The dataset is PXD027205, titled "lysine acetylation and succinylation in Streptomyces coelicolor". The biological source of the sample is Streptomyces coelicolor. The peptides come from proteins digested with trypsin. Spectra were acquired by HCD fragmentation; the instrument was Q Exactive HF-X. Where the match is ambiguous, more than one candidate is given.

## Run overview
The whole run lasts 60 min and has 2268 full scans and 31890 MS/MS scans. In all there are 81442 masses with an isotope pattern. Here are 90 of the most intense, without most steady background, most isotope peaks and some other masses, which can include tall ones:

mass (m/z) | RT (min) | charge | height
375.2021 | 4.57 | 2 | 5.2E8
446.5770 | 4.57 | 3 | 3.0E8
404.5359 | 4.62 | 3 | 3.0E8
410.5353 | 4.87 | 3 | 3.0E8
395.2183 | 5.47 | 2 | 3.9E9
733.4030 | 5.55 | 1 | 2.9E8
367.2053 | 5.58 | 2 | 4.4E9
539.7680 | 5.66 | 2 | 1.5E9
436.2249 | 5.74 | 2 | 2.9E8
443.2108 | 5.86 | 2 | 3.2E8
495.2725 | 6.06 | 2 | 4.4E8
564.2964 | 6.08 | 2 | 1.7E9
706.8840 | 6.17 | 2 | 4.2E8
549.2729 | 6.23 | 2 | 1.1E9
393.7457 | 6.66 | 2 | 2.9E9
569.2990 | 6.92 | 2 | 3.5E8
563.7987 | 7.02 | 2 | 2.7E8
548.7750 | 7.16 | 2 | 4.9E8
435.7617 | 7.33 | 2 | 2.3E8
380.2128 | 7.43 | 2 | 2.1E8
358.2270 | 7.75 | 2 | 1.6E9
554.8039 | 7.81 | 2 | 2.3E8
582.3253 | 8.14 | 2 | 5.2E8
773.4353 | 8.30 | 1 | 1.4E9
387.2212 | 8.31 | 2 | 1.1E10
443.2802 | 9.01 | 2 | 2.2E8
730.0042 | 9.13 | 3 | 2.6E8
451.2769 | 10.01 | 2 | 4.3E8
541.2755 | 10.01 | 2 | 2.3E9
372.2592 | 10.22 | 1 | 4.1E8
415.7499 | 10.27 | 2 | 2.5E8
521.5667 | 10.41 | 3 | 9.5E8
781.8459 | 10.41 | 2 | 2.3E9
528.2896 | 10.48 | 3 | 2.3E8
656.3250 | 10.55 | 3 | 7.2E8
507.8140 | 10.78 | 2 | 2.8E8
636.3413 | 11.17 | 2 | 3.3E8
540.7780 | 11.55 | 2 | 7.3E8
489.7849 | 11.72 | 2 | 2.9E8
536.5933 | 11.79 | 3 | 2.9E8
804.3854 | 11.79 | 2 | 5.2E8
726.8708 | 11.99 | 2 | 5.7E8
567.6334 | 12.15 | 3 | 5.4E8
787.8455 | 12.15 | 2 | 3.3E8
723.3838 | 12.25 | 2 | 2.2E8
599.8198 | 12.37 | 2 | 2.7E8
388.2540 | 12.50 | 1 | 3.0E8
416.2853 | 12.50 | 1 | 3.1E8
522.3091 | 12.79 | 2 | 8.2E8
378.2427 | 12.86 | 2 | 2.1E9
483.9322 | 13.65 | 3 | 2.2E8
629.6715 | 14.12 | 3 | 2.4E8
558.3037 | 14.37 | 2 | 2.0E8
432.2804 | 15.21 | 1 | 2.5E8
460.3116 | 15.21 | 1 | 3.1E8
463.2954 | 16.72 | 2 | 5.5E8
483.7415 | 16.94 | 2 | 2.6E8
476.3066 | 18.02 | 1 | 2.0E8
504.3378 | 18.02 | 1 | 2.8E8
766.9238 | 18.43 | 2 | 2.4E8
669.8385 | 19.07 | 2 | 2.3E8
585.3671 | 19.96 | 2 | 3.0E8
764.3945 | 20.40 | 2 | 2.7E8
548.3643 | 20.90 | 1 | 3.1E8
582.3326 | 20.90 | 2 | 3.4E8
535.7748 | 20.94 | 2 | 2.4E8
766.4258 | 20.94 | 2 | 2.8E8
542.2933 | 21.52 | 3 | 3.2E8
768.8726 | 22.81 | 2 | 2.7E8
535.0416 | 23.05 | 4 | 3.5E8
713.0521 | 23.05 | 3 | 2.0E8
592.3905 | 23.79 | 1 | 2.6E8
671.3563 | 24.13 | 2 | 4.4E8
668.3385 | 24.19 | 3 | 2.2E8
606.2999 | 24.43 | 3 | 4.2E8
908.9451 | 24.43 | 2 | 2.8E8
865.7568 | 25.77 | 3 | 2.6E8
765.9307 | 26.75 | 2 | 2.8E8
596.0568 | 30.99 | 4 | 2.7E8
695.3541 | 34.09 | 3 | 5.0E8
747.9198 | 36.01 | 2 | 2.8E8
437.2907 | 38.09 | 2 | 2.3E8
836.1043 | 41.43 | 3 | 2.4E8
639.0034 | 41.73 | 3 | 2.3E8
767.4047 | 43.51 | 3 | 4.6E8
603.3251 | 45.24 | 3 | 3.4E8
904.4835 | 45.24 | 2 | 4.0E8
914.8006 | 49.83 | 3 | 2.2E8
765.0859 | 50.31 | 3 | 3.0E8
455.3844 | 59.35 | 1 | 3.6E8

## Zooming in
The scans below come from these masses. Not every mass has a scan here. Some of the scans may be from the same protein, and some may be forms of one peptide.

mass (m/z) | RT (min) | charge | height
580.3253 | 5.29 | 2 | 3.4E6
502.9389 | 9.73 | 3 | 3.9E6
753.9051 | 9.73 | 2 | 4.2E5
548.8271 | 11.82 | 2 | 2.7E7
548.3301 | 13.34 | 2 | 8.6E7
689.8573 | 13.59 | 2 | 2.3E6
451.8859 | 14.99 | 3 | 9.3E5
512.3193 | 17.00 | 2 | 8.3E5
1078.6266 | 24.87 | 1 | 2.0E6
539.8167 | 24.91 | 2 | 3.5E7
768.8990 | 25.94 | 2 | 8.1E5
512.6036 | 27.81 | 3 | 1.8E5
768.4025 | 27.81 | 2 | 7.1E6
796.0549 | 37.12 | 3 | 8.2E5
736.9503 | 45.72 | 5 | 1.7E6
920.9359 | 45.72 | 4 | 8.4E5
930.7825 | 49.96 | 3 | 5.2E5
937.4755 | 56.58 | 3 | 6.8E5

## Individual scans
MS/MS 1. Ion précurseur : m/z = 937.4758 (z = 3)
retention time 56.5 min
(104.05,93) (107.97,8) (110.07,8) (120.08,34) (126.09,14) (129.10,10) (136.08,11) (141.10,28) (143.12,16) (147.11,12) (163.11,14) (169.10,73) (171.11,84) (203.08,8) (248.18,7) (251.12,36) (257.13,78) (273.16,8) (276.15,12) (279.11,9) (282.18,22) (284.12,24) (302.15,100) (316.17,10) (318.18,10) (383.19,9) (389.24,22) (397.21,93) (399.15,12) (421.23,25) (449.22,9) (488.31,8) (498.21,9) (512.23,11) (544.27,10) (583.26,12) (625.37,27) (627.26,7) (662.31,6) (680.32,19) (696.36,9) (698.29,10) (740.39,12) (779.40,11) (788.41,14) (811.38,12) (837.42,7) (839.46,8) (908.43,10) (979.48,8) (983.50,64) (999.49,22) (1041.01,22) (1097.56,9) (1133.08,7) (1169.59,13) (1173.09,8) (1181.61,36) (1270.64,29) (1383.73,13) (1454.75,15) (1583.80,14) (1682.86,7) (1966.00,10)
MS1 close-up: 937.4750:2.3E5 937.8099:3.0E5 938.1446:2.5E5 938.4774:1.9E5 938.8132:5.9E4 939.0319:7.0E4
Candidate sequences:
  VAMFPAIDPADVEALTK(+42.01)C(+57.02)VDHVIEK, probability 99%
Protein: Phosphoserine aminotransferase (serC, Q9F2Y1)
Fragment assignments: 147.11 y1 +K, 276.15 y2 +E, 389.24 y3 +I, 488.31 y4 +V, 625.37 y5 +H, 740.39 y6 +D, 839.46 y7 +V, 999.49 y8 +C(+57.02), 1169.59 y9 +K(+42.01), 1270.64 y10 +T, 1383.73 y11 +L, 1454.75 y12 +A, 1583.80 y13 +E, 1966.00 y17, 983.50 y17^2, 1041.01 y18^2 +D, 1097.56 y19^2 +I, 1133.08 y20^2 +A, 171.11 b2 +VA, 302.15 b3 +M, 449.22 b4 +F, 129.10 y1-H2O, 1173.09 y21-NH3^2, 143.12 a2, 421.23 a4, 141.10 internal PA-CO, 169.10 internal PA, 203.08 internal AM, 251.12 internal MF-CO, 279.11 internal MF, 282.18 internal PAI, 284.12 internal DPA, 316.17 internal FPA, 383.19 internal PADV, 397.21 internal PAID, 399.15 internal DPAD, 512.23 internal PADVE, 104.05 imm(M), 110.07 imm(H), 120.08 imm(F), 126.09 imm(K(ac)-NH3)

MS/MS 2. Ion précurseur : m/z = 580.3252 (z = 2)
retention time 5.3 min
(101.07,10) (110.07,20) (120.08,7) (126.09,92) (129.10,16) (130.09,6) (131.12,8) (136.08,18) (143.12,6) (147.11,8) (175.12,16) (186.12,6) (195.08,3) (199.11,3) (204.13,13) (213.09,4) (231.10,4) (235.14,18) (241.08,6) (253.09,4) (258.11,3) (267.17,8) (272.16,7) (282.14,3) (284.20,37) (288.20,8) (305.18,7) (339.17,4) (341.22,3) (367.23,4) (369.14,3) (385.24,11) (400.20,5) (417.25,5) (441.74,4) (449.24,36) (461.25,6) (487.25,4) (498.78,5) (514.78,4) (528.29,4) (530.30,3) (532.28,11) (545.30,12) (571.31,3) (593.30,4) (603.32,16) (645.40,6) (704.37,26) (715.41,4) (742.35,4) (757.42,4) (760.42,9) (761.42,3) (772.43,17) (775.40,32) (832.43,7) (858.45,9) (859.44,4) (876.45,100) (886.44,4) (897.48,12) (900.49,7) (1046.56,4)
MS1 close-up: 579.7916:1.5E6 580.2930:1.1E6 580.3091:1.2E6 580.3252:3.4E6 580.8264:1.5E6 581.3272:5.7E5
Candidate sequences:
  LK(+42.01)TATAATQGR, probability 99%
Protein: Isoprenyl transferase 2 (uppS2, Q9XA06)
Fragment assignments: 175.12 y1 +R, 461.25 y4 +TQG, 532.28 y5 +A, 603.32 y6 +A, 704.37 y7 +T, 775.40 y8 +A, 876.45 y9 +T, 1046.56 y10 +K(+42.01), 284.20 b2 +LK(+42.01), 385.24 b3 +T, 858.45 y9-H2O, 514.78 y10-H2O^2, 267.17 b2-NH3, 367.23 b3-H2O, 101.07 imm(Q), 126.09 imm(K(ac)-NH3), 143.12 imm(K(ac))

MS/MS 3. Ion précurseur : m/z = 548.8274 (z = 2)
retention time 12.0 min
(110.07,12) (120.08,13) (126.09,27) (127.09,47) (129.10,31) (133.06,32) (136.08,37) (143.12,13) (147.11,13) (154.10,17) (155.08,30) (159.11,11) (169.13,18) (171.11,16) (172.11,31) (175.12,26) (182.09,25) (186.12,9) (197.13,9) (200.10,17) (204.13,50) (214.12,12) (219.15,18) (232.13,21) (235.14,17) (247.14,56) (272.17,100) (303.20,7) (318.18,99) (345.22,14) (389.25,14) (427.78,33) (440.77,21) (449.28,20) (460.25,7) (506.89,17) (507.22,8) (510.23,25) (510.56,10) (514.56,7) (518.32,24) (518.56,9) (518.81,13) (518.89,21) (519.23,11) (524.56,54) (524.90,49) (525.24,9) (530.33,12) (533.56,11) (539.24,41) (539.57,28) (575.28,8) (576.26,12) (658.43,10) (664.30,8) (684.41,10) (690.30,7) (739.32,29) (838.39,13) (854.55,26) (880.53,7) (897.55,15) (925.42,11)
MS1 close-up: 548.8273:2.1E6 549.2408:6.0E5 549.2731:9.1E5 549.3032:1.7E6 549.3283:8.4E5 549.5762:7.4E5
Candidate sequences:
  QAPVK(+43.01)NLVGK, probability 85%
Protein: Phosphoserine aminotransferase (serC, Q9F2Y1)
Fragment assignments: 147.11 y1 +K, 204.13 y2 +G, 303.20 y3 +V, 530.33 y5 +NL, 897.55 y8 +PVK(+43.01), 449.28 y8^2, 200.10 b2 +QA, 129.10 y1-H2O, 186.12 y2-H2O, 684.41 y6-NH3, 880.53 y8-NH3, 440.77 y8-NH3^2, 182.09 b2-H2O, 172.11 a2

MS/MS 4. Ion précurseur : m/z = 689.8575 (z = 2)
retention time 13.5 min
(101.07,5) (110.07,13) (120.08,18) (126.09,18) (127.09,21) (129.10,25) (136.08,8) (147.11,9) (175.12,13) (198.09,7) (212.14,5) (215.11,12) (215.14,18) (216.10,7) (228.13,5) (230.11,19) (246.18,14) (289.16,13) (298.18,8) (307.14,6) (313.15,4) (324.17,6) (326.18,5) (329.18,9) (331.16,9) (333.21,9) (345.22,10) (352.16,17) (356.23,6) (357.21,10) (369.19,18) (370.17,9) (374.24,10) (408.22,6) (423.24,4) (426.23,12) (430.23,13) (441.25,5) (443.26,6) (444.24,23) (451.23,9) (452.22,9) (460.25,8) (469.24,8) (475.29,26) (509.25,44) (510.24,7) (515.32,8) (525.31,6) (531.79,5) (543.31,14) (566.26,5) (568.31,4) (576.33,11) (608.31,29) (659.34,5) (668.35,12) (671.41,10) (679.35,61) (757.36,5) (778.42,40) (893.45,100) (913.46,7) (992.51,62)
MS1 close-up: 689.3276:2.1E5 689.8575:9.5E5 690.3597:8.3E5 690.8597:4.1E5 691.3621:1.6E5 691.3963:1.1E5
Candidate sequences:
  GGTK(+42.01)VDVAVGYGGR as its M+1 isotope, probability 90%
Protein: Isoprenyl transferase 2 (uppS2, Q9XA06)
Fragment assignments: 175.12 y1 +R, 289.16 y3 +GG, 452.22 y4 +Y, 509.25 y5 +G, 608.31 y6 +V, 679.35 y7 +A, 778.42 y8 +V, 893.45 y9 +D, 992.51 y10 +V, 216.10 b3 +GGT, 215.11 y2-NH3, 198.09 b3-H2O, 426.23 b9-H2O^2, 228.13 internal AVG, 329.18 internal GTK(+42.01), 126.09 imm(K(ac)-NH3), 136.08 imm(Y)

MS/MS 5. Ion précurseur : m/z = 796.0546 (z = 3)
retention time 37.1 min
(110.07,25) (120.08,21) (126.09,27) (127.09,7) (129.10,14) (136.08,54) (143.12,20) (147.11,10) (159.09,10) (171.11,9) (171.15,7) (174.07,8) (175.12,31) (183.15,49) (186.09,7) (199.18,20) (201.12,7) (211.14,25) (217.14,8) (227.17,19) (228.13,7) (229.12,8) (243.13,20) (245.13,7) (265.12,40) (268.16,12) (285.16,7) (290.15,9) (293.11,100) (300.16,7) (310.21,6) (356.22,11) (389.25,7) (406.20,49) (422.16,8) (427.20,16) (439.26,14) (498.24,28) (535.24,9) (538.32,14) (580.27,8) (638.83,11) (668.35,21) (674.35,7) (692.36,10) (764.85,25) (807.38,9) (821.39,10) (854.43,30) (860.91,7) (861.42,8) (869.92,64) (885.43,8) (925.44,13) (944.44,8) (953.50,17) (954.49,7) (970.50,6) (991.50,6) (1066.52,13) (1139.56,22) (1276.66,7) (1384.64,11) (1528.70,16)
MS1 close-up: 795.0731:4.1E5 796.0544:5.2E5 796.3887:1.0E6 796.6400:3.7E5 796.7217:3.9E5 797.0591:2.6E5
Candidate sequences:
  YELLEPIGSGGMGEVWK(+42.01)AHDR, probability 99%
Protein: non-specific serine/threonine protein kinase (SCO4911, Q9EWU9)
Fragment assignments: 175.12 y1 +R, 290.15 y2 +D, 427.20 y3 +H, 498.24 y4 +A, 668.35 y5 +K(+42.01), 854.43 y6 +W, 953.50 y7 +V, 1139.56 y9 +GE, 1384.64 y12 +GGM, 1528.70 y14 +GS, 764.85 y14^2, 821.39 y15^2 +I, 869.92 y16^2 +P, 293.11 b2 +YE, 406.20 b3 +L, 860.91 y16-H2O^2, 925.44 y17-H2O^2, 265.12 a2, 171.11 internal IG, 183.15 internal PI-CO, 199.18 internal LL-CO, 201.12 internal EV-CO, 211.14 internal PI, 227.17 internal LL, 229.12 internal EV, 243.13 internal EL, 268.16 internal PIG, 356.22 internal ELL, 110.07 imm(H), 126.09 imm(K(ac)-NH3), 136.08 imm(Y), 143.12 imm(K(ac)), 159.09 imm(W), 861.42 y16-H2O^2 M+1

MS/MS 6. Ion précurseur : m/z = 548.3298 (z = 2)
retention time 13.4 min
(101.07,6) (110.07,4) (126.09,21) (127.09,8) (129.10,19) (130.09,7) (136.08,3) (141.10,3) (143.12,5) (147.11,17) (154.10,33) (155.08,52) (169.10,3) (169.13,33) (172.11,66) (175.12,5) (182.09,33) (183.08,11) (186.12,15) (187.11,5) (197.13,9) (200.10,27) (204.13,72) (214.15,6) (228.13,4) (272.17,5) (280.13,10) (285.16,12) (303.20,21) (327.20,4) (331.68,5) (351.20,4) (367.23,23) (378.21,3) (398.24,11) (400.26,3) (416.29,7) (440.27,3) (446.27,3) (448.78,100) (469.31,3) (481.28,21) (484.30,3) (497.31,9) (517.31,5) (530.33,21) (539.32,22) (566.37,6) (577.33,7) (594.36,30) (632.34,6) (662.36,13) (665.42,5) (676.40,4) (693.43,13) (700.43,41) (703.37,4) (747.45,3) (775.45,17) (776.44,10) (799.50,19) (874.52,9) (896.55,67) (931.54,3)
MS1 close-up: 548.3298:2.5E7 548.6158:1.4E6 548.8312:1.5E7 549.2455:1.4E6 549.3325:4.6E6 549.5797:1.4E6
Relative to scan 3, the neutral mass is about 1.00 Da lighter. The peaks in common include scan 3's b2, y1, y2, y3 and y5. Shifted by that mass, divided by the ion's charge: scan 3's y8 to 896.55, y8^2 to 448.78.
Candidate sequences:
  QAPVK(+42.01)NLVGK, probability 99%
Protein: Phosphoserine aminotransferase (serC, Q9F2Y1)
Fragment assignments: 147.11 y1 +K, 204.13 y2 +G, 303.20 y3 +V, 416.29 y4 +L, 530.33 y5 +N, 700.43 y6 +K(+42.01), 799.50 y7 +V, 400.26 y7^2, 896.55 y8 +P, 448.78 y8^2, 484.30 y9^2 +A, 200.10 b2 +QA, 129.10 y1-H2O, 130.09 y1-NH3, 186.12 y2-H2O, 187.11 y2-NH3, 440.27 y8-NH3^2, 182.09 b2-H2O, 183.08 b2-NH3, 280.13 b3-NH3, 378.21 b4-H2O, 662.36 b6-H2O, 331.68 b6-H2O^2, 775.45 b7-H2O, 776.44 b7-NH3, 874.52 b8-H2O, 931.54 b9-H2O, 101.07 a1, 172.11 a2, 539.32 precursor-H2O^2, 141.10 internal AP-CO, 169.10 internal AP, 169.13 internal PV-CO, 197.13 internal PV, 228.13 internal NL, 285.16 internal K(+42.01)N, 327.20 internal NLV, 367.23 internal PVK(+42.01), 398.24 internal K(+42.01)NL, 481.28 internal PVK(+42.01)N, 497.31 internal VK(+42.01)NL, 594.36 internal PVK(+42.01)NL, 693.43 internal PVK(+42.01)NLV, 126.09 imm(K(ac)-NH3), 143.12 imm(K(ac))

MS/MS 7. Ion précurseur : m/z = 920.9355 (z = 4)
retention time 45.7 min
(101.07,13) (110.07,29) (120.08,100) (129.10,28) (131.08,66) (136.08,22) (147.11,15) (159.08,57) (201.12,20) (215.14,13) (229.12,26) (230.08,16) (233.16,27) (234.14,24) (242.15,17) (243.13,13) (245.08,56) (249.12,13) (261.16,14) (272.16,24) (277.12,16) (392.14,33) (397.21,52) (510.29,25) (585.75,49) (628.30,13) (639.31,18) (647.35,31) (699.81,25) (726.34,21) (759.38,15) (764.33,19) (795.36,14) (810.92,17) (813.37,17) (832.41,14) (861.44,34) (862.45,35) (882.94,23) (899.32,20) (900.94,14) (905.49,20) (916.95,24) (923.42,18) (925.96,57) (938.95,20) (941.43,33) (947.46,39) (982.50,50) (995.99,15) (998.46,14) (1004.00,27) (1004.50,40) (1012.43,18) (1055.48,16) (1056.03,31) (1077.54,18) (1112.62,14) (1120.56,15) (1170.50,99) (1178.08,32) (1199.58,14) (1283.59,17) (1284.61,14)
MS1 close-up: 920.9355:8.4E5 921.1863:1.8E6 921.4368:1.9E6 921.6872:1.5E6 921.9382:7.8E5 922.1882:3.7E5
Candidate sequences:
  SALTEHSSQGGDIDEFIETFTMEHISK(+43.01)HLYSK, probability 75%
Protein: Isoprenyl transferase 2 (uppS2, Q9XA06), if the peptide is right
Fragment assignments: 147.11 y1 +K, 234.14 y2 +S, 397.21 y3 +Y, 510.29 y4 +L, 647.35 y5 +H, 905.49 y7 +SK(+43.01), 832.41 y13^2, 882.94 y14^2 +T, 947.46 y15^2 +E, 1004.00 y16^2 +I, 1077.54 y17^2 +F, 1199.58 y19^2 +DE, 159.08 b2 +SA, 272.16 b3 +L, 639.31 b6 +TEH, 726.34 b7 +S, 813.37 b8 +S, 941.43 b9 +Q, 998.46 b10 +G, 1055.48 b11 +G, 1170.50 b12 +D, 585.75 b12^2, 1283.59 b13 +I, 699.81 b14^2 +D, 764.33 b15^2 +E, 129.10 y1-H2O, 938.95 y15-NH3^2, 795.36 b8-H2O, 923.42 b9-H2O, 131.08 a2, 201.12 internal IS, 215.14 internal LT, 229.12 internal DI, 230.08 internal GGD, 233.16 internal FI-CO, 243.13 internal IE, 245.08 internal DE, 249.12 internal TF, 261.16 internal FI, 277.12 internal EF, 392.14 internal DEF, 101.07 imm(Q), 110.07 imm(H), 120.08 imm(F), 136.08 imm(Y), 1004.50 y16^2 M+1

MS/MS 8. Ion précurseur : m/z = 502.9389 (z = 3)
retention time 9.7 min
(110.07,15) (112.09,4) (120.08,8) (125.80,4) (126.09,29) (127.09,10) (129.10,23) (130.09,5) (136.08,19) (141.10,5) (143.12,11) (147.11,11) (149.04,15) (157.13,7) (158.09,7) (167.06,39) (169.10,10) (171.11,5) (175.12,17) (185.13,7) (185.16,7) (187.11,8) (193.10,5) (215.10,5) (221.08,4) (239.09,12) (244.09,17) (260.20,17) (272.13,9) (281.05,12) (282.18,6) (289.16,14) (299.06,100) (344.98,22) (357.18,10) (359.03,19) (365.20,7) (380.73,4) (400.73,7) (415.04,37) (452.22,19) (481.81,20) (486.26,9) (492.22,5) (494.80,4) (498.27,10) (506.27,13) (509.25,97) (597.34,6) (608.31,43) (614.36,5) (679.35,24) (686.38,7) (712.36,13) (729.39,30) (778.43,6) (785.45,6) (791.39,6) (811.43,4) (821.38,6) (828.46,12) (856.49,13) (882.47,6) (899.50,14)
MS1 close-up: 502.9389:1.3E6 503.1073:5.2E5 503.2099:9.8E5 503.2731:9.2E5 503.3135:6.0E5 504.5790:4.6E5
Candidate sequences:
  KGGTK(+43.01)VDVAVGYGGR, probability 90%
Protein: Isoprenyl transferase 2 (uppS2, Q9XA06)
Fragment assignments: 175.12 y1 +R, 289.16 y3 +GG, 452.22 y4 +Y, 509.25 y5 +G, 608.31 y6 +V, 679.35 y7 +A, 614.36 b6, 729.39 b7 +D, 365.20 b7^2, 828.46 b8 +V, 899.50 b9 +A, 158.09 y1-NH3, 272.13 y3-NH3, 492.22 y5-NH3, 169.10 b2-NH3, 498.27 b5-NH3, 597.34 b6-NH3, 712.36 b7-NH3, 811.43 b8-NH3, 882.47 b9-NH3, 112.09 imm(R-NH3), 136.08 imm(Y)

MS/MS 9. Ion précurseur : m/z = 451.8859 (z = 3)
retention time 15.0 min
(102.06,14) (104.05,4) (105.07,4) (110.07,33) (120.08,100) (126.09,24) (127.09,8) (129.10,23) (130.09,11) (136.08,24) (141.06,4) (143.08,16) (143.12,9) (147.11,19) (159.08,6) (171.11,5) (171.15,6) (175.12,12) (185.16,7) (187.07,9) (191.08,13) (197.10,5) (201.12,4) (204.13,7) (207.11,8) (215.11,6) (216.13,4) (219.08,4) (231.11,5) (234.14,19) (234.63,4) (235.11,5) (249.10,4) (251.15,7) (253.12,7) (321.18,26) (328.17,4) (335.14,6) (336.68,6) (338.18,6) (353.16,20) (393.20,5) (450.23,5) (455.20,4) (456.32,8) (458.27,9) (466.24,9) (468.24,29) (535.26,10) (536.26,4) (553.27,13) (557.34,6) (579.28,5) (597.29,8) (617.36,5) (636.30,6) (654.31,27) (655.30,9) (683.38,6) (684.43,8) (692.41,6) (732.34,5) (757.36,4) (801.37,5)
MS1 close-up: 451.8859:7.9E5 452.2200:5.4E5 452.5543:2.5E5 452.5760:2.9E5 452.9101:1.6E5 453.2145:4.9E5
Candidate sequences:
  SQHLSFGEFSSK, probability 99%
Protein: Phosphoserine aminotransferase (serC, Q9F2Y1)
Fragment assignments: 147.11 y1 +K, 234.14 y2 +S, 321.18 y3 +S, 468.24 y4 +F, 234.63 y4^2, 597.29 y5 +E, 654.31 y6 +G, 801.37 y7 +F, 353.16 b3 +SQH, 466.24 b4 +L, 553.27 b5 +S, 757.36 b7 +FG, 129.10 y1-H2O, 130.09 y1-NH3, 216.13 y2-H2O, 450.23 y4-H2O, 579.28 y5-H2O, 636.30 y6-H2O, 535.26 b5-H2O, 159.08 internal GE-CO, 187.07 internal GE, 201.12 internal LS, 207.11 internal SF-CO, 235.11 internal SF, 251.15 internal HL, 338.18 internal HLS, 102.06 imm(E), 110.07 imm(H), 120.08 imm(F)

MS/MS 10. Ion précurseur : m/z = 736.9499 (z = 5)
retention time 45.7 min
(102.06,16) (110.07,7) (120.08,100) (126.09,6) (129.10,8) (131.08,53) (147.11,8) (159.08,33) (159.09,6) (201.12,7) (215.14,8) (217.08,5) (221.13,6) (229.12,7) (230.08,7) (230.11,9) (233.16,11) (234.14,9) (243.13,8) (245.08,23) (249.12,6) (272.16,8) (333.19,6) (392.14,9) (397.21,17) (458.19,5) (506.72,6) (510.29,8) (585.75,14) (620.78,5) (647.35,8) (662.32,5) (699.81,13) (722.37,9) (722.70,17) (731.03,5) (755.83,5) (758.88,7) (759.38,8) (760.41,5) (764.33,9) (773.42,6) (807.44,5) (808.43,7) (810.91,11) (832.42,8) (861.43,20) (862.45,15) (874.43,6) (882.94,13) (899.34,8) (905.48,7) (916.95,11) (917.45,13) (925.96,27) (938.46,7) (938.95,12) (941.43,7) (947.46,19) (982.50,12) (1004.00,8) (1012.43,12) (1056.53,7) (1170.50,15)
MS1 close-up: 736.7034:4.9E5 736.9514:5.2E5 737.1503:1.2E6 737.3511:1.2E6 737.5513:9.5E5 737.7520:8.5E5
Candidate sequences:
  SALTEHSSQGGDIDEFIETFTMEHISK(+43.01)HLYSK, probability 85%
Protein: Isoprenyl transferase 2 (uppS2, Q9XA06)
Fragment assignments: 147.11 y1 +K, 234.14 y2 +S, 397.21 y3 +Y, 510.29 y4 +L, 647.35 y5 +H, 905.48 y7 +SK(+43.01), 758.88 y12^2, 832.42 y13^2 +F, 882.94 y14^2 +T, 947.46 y15^2 +E, 1004.00 y16^2 +I, 159.08 b2 +SA, 272.16 b3 +L, 941.43 b9, 1170.50 b12 +GGD, 585.75 b12^2, 699.81 b14^2 +ID, 764.33 b15^2 +E, 129.10 y1-H2O, 874.43 y14-NH3^2, 938.46 y15-H2O^2, 938.95 y15-NH3^2, 131.08 a2, 201.12 internal IS, 215.14 internal LT, 217.08 internal DE-CO, 221.13 internal TF-CO, 229.12 internal DI, 230.08 internal GGD, 243.13 internal IE, 245.08 internal DE, 249.12 internal TF, 392.14 internal DEF, 102.06 imm(E), 110.07 imm(H), 120.08 imm(F), 759.38 y12^2 M+1

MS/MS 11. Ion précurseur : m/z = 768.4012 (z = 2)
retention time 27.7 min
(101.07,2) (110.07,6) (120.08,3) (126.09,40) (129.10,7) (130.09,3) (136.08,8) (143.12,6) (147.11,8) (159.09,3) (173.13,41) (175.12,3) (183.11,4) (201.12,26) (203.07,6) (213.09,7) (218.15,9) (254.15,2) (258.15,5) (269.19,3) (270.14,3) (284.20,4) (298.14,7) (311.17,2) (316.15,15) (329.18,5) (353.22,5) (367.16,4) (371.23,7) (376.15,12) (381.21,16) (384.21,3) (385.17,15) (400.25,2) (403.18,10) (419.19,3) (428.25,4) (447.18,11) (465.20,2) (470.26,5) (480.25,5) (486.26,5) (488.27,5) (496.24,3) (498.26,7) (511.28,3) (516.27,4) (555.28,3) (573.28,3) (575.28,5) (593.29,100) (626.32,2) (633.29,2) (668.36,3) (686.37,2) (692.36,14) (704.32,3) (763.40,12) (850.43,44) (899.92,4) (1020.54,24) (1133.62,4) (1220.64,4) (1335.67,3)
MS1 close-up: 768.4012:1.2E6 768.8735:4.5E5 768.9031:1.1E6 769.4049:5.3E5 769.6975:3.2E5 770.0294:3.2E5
Candidate sequences:
  SLDSLK(+42.01)SAVPDYAK, probability 99%
Protein: Alkyl hydroperoxide reductase AhpD (ahpD, Q7AKI6)
Fragment assignments: 147.11 y1 +K, 218.15 y2 +A, 381.21 y3 +Y, 496.24 y4 +D, 593.29 y5 +P, 692.36 y6 +V, 763.40 y7 +A, 850.43 y8 +S, 1020.54 y9 +K(+42.01), 1133.62 y10 +L, 1220.64 y11 +S, 1335.67 y12 +D, 201.12 b2 +SL, 316.15 b3 +D, 403.18 b4 +S, 686.37 b6 +LK(+42.01), 129.10 y1-H2O, 130.09 y1-NH3, 575.28 y5-H2O, 183.11 b2-H2O, 298.14 b3-H2O, 385.17 b4-H2O, 498.26 b5-H2O, 668.36 b6-H2O, 173.13 a2, 203.07 internal DS, 213.09 internal PD, 258.15 internal K(+42.01)S, 284.20 internal LK(+42.01), 311.17 internal K(+42.01)SA-H2O, 329.18 internal K(+42.01)SA, 353.22 internal SLK(+42.01)-H2O, 371.23 internal SLK(+42.01), 376.15 internal PDY, 428.25 internal K(+42.01)SAV, 447.18 internal PDYA, 486.26 internal DSLK(+42.01), 126.09 imm(K(ac)-NH3), 136.08 imm(Y), 143.12 imm(K(ac))

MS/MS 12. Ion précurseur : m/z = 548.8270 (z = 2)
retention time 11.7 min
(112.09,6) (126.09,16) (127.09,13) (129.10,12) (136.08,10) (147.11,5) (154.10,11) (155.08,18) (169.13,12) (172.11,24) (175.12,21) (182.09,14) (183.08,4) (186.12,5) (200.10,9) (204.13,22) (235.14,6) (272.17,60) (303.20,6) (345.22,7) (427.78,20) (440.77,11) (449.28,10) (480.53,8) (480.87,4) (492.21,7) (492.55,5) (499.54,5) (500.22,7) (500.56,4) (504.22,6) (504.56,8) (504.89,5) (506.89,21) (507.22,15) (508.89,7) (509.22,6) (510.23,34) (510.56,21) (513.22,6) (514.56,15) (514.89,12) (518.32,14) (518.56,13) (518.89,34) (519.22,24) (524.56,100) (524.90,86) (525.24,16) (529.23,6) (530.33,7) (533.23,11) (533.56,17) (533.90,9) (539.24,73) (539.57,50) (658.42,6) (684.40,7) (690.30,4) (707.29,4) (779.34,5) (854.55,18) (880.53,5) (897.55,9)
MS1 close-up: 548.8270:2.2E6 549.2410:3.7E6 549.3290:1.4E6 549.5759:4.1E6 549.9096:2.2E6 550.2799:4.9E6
Candidate sequences:
  QAPVK(+43.01)NLVGK, probability 40%
Protein: Phosphoserine aminotransferase (serC, Q9F2Y1), if the peptide is right
Fragment assignments: 147.11 y1 +K, 204.13 y2 +G, 303.20 y3 +V, 530.33 y5 +NL, 897.55 y8 +PVK(+43.01), 449.28 y8^2, 200.10 b2 +QA, 129.10 y1-H2O, 186.12 y2-H2O, 684.40 y6-NH3, 880.53 y8-NH3, 440.77 y8-NH3^2, 182.09 b2-H2O, 183.08 b2-NH3, 172.11 a2

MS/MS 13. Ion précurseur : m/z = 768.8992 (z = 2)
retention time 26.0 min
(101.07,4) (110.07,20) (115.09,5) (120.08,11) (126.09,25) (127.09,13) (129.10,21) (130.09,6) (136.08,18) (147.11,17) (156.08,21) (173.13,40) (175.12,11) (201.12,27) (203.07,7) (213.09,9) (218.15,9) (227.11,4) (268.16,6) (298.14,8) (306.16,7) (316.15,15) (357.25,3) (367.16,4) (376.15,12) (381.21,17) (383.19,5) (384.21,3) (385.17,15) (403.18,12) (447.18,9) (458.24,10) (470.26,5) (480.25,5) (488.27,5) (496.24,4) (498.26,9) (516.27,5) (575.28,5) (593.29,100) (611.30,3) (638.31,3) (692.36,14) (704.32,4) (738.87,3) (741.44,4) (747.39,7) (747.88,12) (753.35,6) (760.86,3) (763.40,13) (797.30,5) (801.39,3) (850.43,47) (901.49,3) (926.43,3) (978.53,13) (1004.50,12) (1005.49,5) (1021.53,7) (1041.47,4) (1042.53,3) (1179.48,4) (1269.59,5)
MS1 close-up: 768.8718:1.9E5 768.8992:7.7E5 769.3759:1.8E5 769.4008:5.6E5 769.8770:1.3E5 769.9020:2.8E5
Relative to scan 11, the neutral mass is about 1.00 Da heavier. Shared peaks include scan 11's y1, y2, y3, y4, y5, y6, y7 and y8. Moved by the same mass: that scan's y9 to 1021.53.
Candidate sequences:
  SLDSLK(+43.01)SAVPDYAK, probability 90%
Protein: Alkyl hydroperoxide reductase AhpD (ahpD, Q7AKI6)
Fragment assignments: 147.11 y1 +K, 218.15 y2 +A, 381.21 y3 +Y, 496.24 y4 +D, 593.29 y5 +P, 692.36 y6 +V, 763.40 y7 +A, 850.43 y8 +S, 1021.53 y9 +K(+43.01), 201.12 b2 +SL, 316.15 b3 +D, 403.18 b4 +S, 516.27 b5 +L, 129.10 y1-H2O, 130.09 y1-NH3, 575.28 y5-H2O, 1004.50 y9-NH3, 298.14 b3-H2O, 385.17 b4-H2O, 498.26 b5-H2O, 173.13 a2, 488.27 a5, 203.07 internal DS, 213.09 internal PD, 268.16 internal AVP, 376.15 internal PDY, 447.18 internal PDYA, 136.08 imm(Y)

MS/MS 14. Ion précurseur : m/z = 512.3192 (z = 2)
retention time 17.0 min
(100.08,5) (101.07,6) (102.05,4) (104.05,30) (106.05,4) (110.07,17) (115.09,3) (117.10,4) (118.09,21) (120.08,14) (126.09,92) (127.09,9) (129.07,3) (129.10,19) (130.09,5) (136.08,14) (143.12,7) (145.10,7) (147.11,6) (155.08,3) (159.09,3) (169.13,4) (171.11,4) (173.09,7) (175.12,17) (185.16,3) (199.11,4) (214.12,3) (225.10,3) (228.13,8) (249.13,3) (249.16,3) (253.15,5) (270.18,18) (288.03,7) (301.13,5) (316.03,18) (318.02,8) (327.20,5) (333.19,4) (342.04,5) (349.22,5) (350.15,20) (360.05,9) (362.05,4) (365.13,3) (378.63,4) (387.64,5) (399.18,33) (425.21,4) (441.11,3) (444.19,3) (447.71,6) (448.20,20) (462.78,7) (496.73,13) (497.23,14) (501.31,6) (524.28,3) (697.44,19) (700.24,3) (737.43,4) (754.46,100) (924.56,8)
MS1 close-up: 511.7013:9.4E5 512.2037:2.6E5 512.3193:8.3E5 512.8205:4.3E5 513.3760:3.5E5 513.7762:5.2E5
Candidate sequences:
  VK(+42.01)GPNVLVR, probability 25%
  VK(+42.01)PGNVLVR, probability 10%
The peaks leave doubt about the order of one residue pair.
Fragment assignments (first sequence): 175.12 y1 +R, 697.44 y6, 349.22 y6^2, 754.46 y7 +G, 924.56 y8 +K(+42.01), 462.78 y8^2, 270.18 b2 +VK(+42.01), 327.20 b3 +G, 737.43 y7-NH3, 253.15 b2-NH3, 126.09 imm(K(ac)-NH3), 143.12 imm(K(ac))

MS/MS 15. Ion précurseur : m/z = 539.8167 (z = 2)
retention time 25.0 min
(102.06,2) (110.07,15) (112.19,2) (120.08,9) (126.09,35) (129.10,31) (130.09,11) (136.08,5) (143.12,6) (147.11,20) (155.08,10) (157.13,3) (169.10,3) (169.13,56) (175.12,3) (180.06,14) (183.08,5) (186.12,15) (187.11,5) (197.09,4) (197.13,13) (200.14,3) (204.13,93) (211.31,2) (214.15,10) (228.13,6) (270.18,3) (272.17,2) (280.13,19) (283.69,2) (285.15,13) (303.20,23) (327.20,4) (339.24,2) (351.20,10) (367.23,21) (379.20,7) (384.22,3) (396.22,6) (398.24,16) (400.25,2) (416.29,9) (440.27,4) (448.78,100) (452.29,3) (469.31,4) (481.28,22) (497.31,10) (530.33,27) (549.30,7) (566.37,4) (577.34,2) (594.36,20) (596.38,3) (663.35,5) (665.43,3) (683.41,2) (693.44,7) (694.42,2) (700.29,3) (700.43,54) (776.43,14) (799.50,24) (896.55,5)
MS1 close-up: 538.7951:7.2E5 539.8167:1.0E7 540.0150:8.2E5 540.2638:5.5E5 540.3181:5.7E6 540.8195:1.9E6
Relative to scan 6, this peptide measures about 17.03 Da lighter. Recurring here: scan 6's y3, y4, y5, y6, y7, y7^2, y8 and y8^2. Moved by the same mass: scan 6's b2 to 183.08.
Candidate sequences:
  (-17.03)-QAPVK(+42.01)NLVGK, probability 99%
Protein: Phosphoserine aminotransferase (serC, Q9F2Y1)
Fragment assignments: 147.11 y1 +K, 204.13 y2 +G, 303.20 y3 +V, 416.29 y4 +L, 530.33 y5 +N, 700.43 y6 +K(+42.01), 799.50 y7 +V, 400.25 y7^2, 896.55 y8 +P, 448.78 y8^2, 183.08 b2 +(-17.03)-QA, 280.13 b3 +P, 379.20 b4 +V, 549.30 b5 +K(+42.01), 663.35 b6 +N, 776.43 b7 +L, 129.10 y1-H2O, 130.09 y1-NH3, 186.12 y2-H2O, 187.11 y2-NH3, 683.41 y6-NH3, 440.27 y8-NH3^2, 155.08 a2, 351.20 a4, 169.10 internal AP, 169.13 internal PV-CO, 197.13 internal PV, 200.14 internal NL-CO, 228.13 internal NL, 270.18 internal VK(+42.01), 285.15 internal K(+42.01)N, 327.20 internal NLV, 367.23 internal PVK(+42.01), 398.24 internal K(+42.01)NL, 481.28 internal PVK(+42.01)N, 497.31 internal VK(+42.01)NL, 594.36 internal PVK(+42.01)NL, 126.09 imm(K(ac)-NH3), 143.12 imm(K(ac))

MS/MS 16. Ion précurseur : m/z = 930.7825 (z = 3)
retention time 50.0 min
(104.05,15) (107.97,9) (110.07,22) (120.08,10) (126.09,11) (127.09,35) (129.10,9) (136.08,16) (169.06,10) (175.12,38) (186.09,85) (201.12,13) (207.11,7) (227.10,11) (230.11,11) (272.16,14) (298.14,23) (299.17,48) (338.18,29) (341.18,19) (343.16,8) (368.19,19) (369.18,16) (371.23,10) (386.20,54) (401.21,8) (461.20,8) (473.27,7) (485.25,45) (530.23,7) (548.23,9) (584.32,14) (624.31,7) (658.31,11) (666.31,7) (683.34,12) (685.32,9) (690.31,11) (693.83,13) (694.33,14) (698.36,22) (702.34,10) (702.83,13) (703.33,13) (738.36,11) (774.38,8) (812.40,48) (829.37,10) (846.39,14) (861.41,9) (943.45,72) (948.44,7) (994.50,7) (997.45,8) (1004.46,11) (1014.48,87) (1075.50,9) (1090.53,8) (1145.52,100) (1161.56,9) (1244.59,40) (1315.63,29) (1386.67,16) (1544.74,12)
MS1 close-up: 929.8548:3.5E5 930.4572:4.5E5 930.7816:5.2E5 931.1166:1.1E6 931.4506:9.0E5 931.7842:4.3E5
Candidate sequences:
  ANLSPEAYSAAK(+42.01)SAAAVMAMNNVFYR as its M+1 isotope, probability 99%
Protein: Alkyl hydroperoxide reductase AhpD (ahpD, Q7AKI6)
Fragment assignments: 175.12 y1 +R, 338.18 y2 +Y, 485.25 y3 +F, 584.32 y4 +V, 698.36 y5 +N, 812.40 y6 +N, 943.45 y7 +M, 1014.48 y8 +A, 1145.52 y9 +M, 1244.59 y10 +V, 1315.63 y11 +A, 658.31 y11^2, 1386.67 y12 +A, 693.83 y12^2, 1544.74 y14 +SA, 186.09 b2 +AN, 299.17 b3 +L, 386.20 b4 +S, 683.34 b7 +PEA, 846.39 b8 +Y, 1004.46 b10 +SA, 1075.50 b11 +A, 997.45 y8-NH3, 685.32 y12-NH3^2, 169.06 b2-NH3, 368.19 b4-H2O, 369.18 b4-NH3, 666.31 b7-NH3, 829.37 b8-NH3, 201.12 internal LS, 227.10 internal PE, 230.11 internal SAA, 298.14 internal PEA, 548.23 internal PEAYS, 104.05 imm(M), 120.08 imm(F), 126.09 imm(K(ac)-NH3), 136.08 imm(Y), 694.33 y12^2 M+1

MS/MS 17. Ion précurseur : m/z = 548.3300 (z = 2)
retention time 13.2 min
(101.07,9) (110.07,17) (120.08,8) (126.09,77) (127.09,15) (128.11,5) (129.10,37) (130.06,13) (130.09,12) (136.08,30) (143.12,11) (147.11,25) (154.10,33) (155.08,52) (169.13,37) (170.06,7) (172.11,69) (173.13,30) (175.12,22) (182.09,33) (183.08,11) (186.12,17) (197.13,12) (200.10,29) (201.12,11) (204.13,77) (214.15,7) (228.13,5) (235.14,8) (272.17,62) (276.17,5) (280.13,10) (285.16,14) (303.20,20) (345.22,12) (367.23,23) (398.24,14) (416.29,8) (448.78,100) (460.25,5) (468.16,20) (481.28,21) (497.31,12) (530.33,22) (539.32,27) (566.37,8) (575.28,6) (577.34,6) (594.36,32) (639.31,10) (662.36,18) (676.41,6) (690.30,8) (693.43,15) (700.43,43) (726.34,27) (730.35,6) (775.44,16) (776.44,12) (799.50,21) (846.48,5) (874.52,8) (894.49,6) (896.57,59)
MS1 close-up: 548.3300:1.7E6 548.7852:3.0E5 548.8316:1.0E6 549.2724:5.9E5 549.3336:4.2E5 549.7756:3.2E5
The same precursor as scan 6 and at about the same time. Shared peaks include that scan's y1, y2, y3, y4, y5, y6, y7 and y8^2.
Candidate sequences:
  QAPVK(+42.01)NLVGK, probability 99%
Protein: Phosphoserine aminotransferase (serC, Q9F2Y1)
Fragment assignments: 147.11 y1 +K, 204.13 y2 +G, 303.20 y3 +V, 416.29 y4 +L, 530.33 y5 +N, 700.43 y6 +K(+42.01), 799.50 y7 +V, 448.78 y8^2 +P, 200.10 b2 +QA, 129.10 y1-H2O, 130.09 y1-NH3, 186.12 y2-H2O, 182.09 b2-H2O, 183.08 b2-NH3, 280.13 b3-NH3, 662.36 b6-H2O, 775.44 b7-H2O, 776.44 b7-NH3, 874.52 b8-H2O, 101.07 a1, 172.11 a2, 539.32 precursor-H2O^2, 169.13 internal PV-CO, 197.13 internal PV, 228.13 internal NL, 285.16 internal K(+42.01)N, 367.23 internal PVK(+42.01), 398.24 internal K(+42.01)NL, 481.28 internal PVK(+42.01)N, 497.31 internal VK(+42.01)NL, 594.36 internal PVK(+42.01)NL, 693.43 internal PVK(+42.01)NLV, 126.09 imm(K(ac)-NH3), 143.12 imm(K(ac))

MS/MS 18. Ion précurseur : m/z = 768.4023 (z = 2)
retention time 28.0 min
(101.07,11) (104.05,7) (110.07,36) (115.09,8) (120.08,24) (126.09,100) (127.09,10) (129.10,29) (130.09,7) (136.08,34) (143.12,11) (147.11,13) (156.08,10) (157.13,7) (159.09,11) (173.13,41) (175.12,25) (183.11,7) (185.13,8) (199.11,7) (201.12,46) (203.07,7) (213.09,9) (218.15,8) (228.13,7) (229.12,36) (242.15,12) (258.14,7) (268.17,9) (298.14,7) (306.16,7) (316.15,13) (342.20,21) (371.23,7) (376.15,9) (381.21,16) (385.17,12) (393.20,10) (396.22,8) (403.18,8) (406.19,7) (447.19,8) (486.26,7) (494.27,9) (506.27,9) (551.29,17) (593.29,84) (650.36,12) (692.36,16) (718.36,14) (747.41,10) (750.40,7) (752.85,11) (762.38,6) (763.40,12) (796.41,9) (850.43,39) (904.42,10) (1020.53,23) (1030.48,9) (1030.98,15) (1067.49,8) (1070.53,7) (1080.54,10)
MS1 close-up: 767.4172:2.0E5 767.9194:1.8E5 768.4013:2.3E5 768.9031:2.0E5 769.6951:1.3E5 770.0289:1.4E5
Same precursor as scan 11 and at about the same time. The peaks in common include that scan's y1, y2, y3, y5, y6, y7, y8 and y9.
Candidate sequences:
  SLDSLK(+42.01)SAVPDYAK, probability 99%
Protein: Alkyl hydroperoxide reductase AhpD (ahpD, Q7AKI6)
Fragment assignments: 147.11 y1 +K, 218.15 y2 +A, 381.21 y3 +Y, 593.29 y5 +PD, 692.36 y6 +V, 763.40 y7 +A, 850.43 y8 +S, 1020.53 y9 +K(+42.01), 201.12 b2 +SL, 316.15 b3 +D, 403.18 b4 +S, 129.10 y1-H2O, 130.09 y1-NH3, 183.11 b2-H2O, 298.14 b3-H2O, 385.17 b4-H2O, 173.13 a2, 258.14 internal SAV, 268.17 internal AVP, 371.23 internal SLK(+42.01), 376.15 internal PDY, 447.19 internal PDYA, 486.26 internal DSLK(+42.01), 126.09 imm(K(ac)-NH3), 136.08 imm(Y), 143.12 imm(K(ac))

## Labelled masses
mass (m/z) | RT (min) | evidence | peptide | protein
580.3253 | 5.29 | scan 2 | LK(+42.01)TATAATQGR | uppS2
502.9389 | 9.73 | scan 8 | KGGTK(+43.01)VDVAVGYGGR | uppS2
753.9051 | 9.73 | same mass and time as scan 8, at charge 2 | KGGTK(+43.01)VDVAVGYGGR | uppS2
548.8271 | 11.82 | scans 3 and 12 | QAPVK(+43.01)NLVGK | serC
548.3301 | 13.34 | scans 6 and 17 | QAPVK(+42.01)NLVGK | serC
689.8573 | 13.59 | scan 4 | GGTK(+42.01)VDVAVGYGGR as its M+1 isotope | uppS2
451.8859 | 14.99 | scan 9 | SQHLSFGEFSSK | serC
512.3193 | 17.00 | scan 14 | VK(+42.01)GPNVLVR (only a guess) | -
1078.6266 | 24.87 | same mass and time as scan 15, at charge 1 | (-17.03)-QAPVK(+42.01)NLVGK | serC
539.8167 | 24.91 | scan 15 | (-17.03)-QAPVK(+42.01)NLVGK | serC
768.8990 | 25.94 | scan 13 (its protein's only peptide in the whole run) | SLDSLK(+43.01)SAVPDYAK | ahpD (rests on one peptide)
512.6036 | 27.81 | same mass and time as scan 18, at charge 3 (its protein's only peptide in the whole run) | SLDSLK(+42.01)SAVPDYAK | ahpD (rests on one peptide)
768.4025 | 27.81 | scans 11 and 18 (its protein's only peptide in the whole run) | SLDSLK(+42.01)SAVPDYAK | ahpD (rests on one peptide)
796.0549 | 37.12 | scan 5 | YELLEPIGSGGMGEVWK(+42.01)AHDR | non-specific serine/threonine protein kinase (Q9EWU9)
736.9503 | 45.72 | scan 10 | SALTEHSSQGGDIDEFIETFTMEHISK(+43.01)HLYSK | uppS2
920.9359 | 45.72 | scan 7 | SALTEHSSQGGDIDEFIETFTMEHISK(+43.01)HLYSK (uncertain) | uppS2, if the peptide is right
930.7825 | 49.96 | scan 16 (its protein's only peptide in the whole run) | ANLSPEAYSAAK(+42.01)SAAAVMAMNNVFYR as its M+1 isotope | ahpD (rests on one peptide)
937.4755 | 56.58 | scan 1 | VAMFPAIDPADVEALTK(+42.01)C(+57.02)VDHVIEK | serC

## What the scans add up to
- Scans 1, 3, 6, 9, 15 and 17: 3 peptides of Phosphoserine aminotransferase (serC, Q9F2Y1). These scans cover residues 37-46, 86-97 and 338-362 of its 363 residues. Scan 12 may belong here too.
- Scans 2, 4, 8 and 10: 4 peptides of Isoprenyl transferase 2 (uppS2, Q9XA06). These scans cover residues 132-157 and 166-197 of its 258 residues. Scan 7 may belong here too.
- Scans 11, 13, 16 and 18: 2 peptides of Alkyl hydroperoxide reductase AhpD (ahpD, Q7AKI6). These scans cover residues 2-15 and 61-86 of its 178 residues.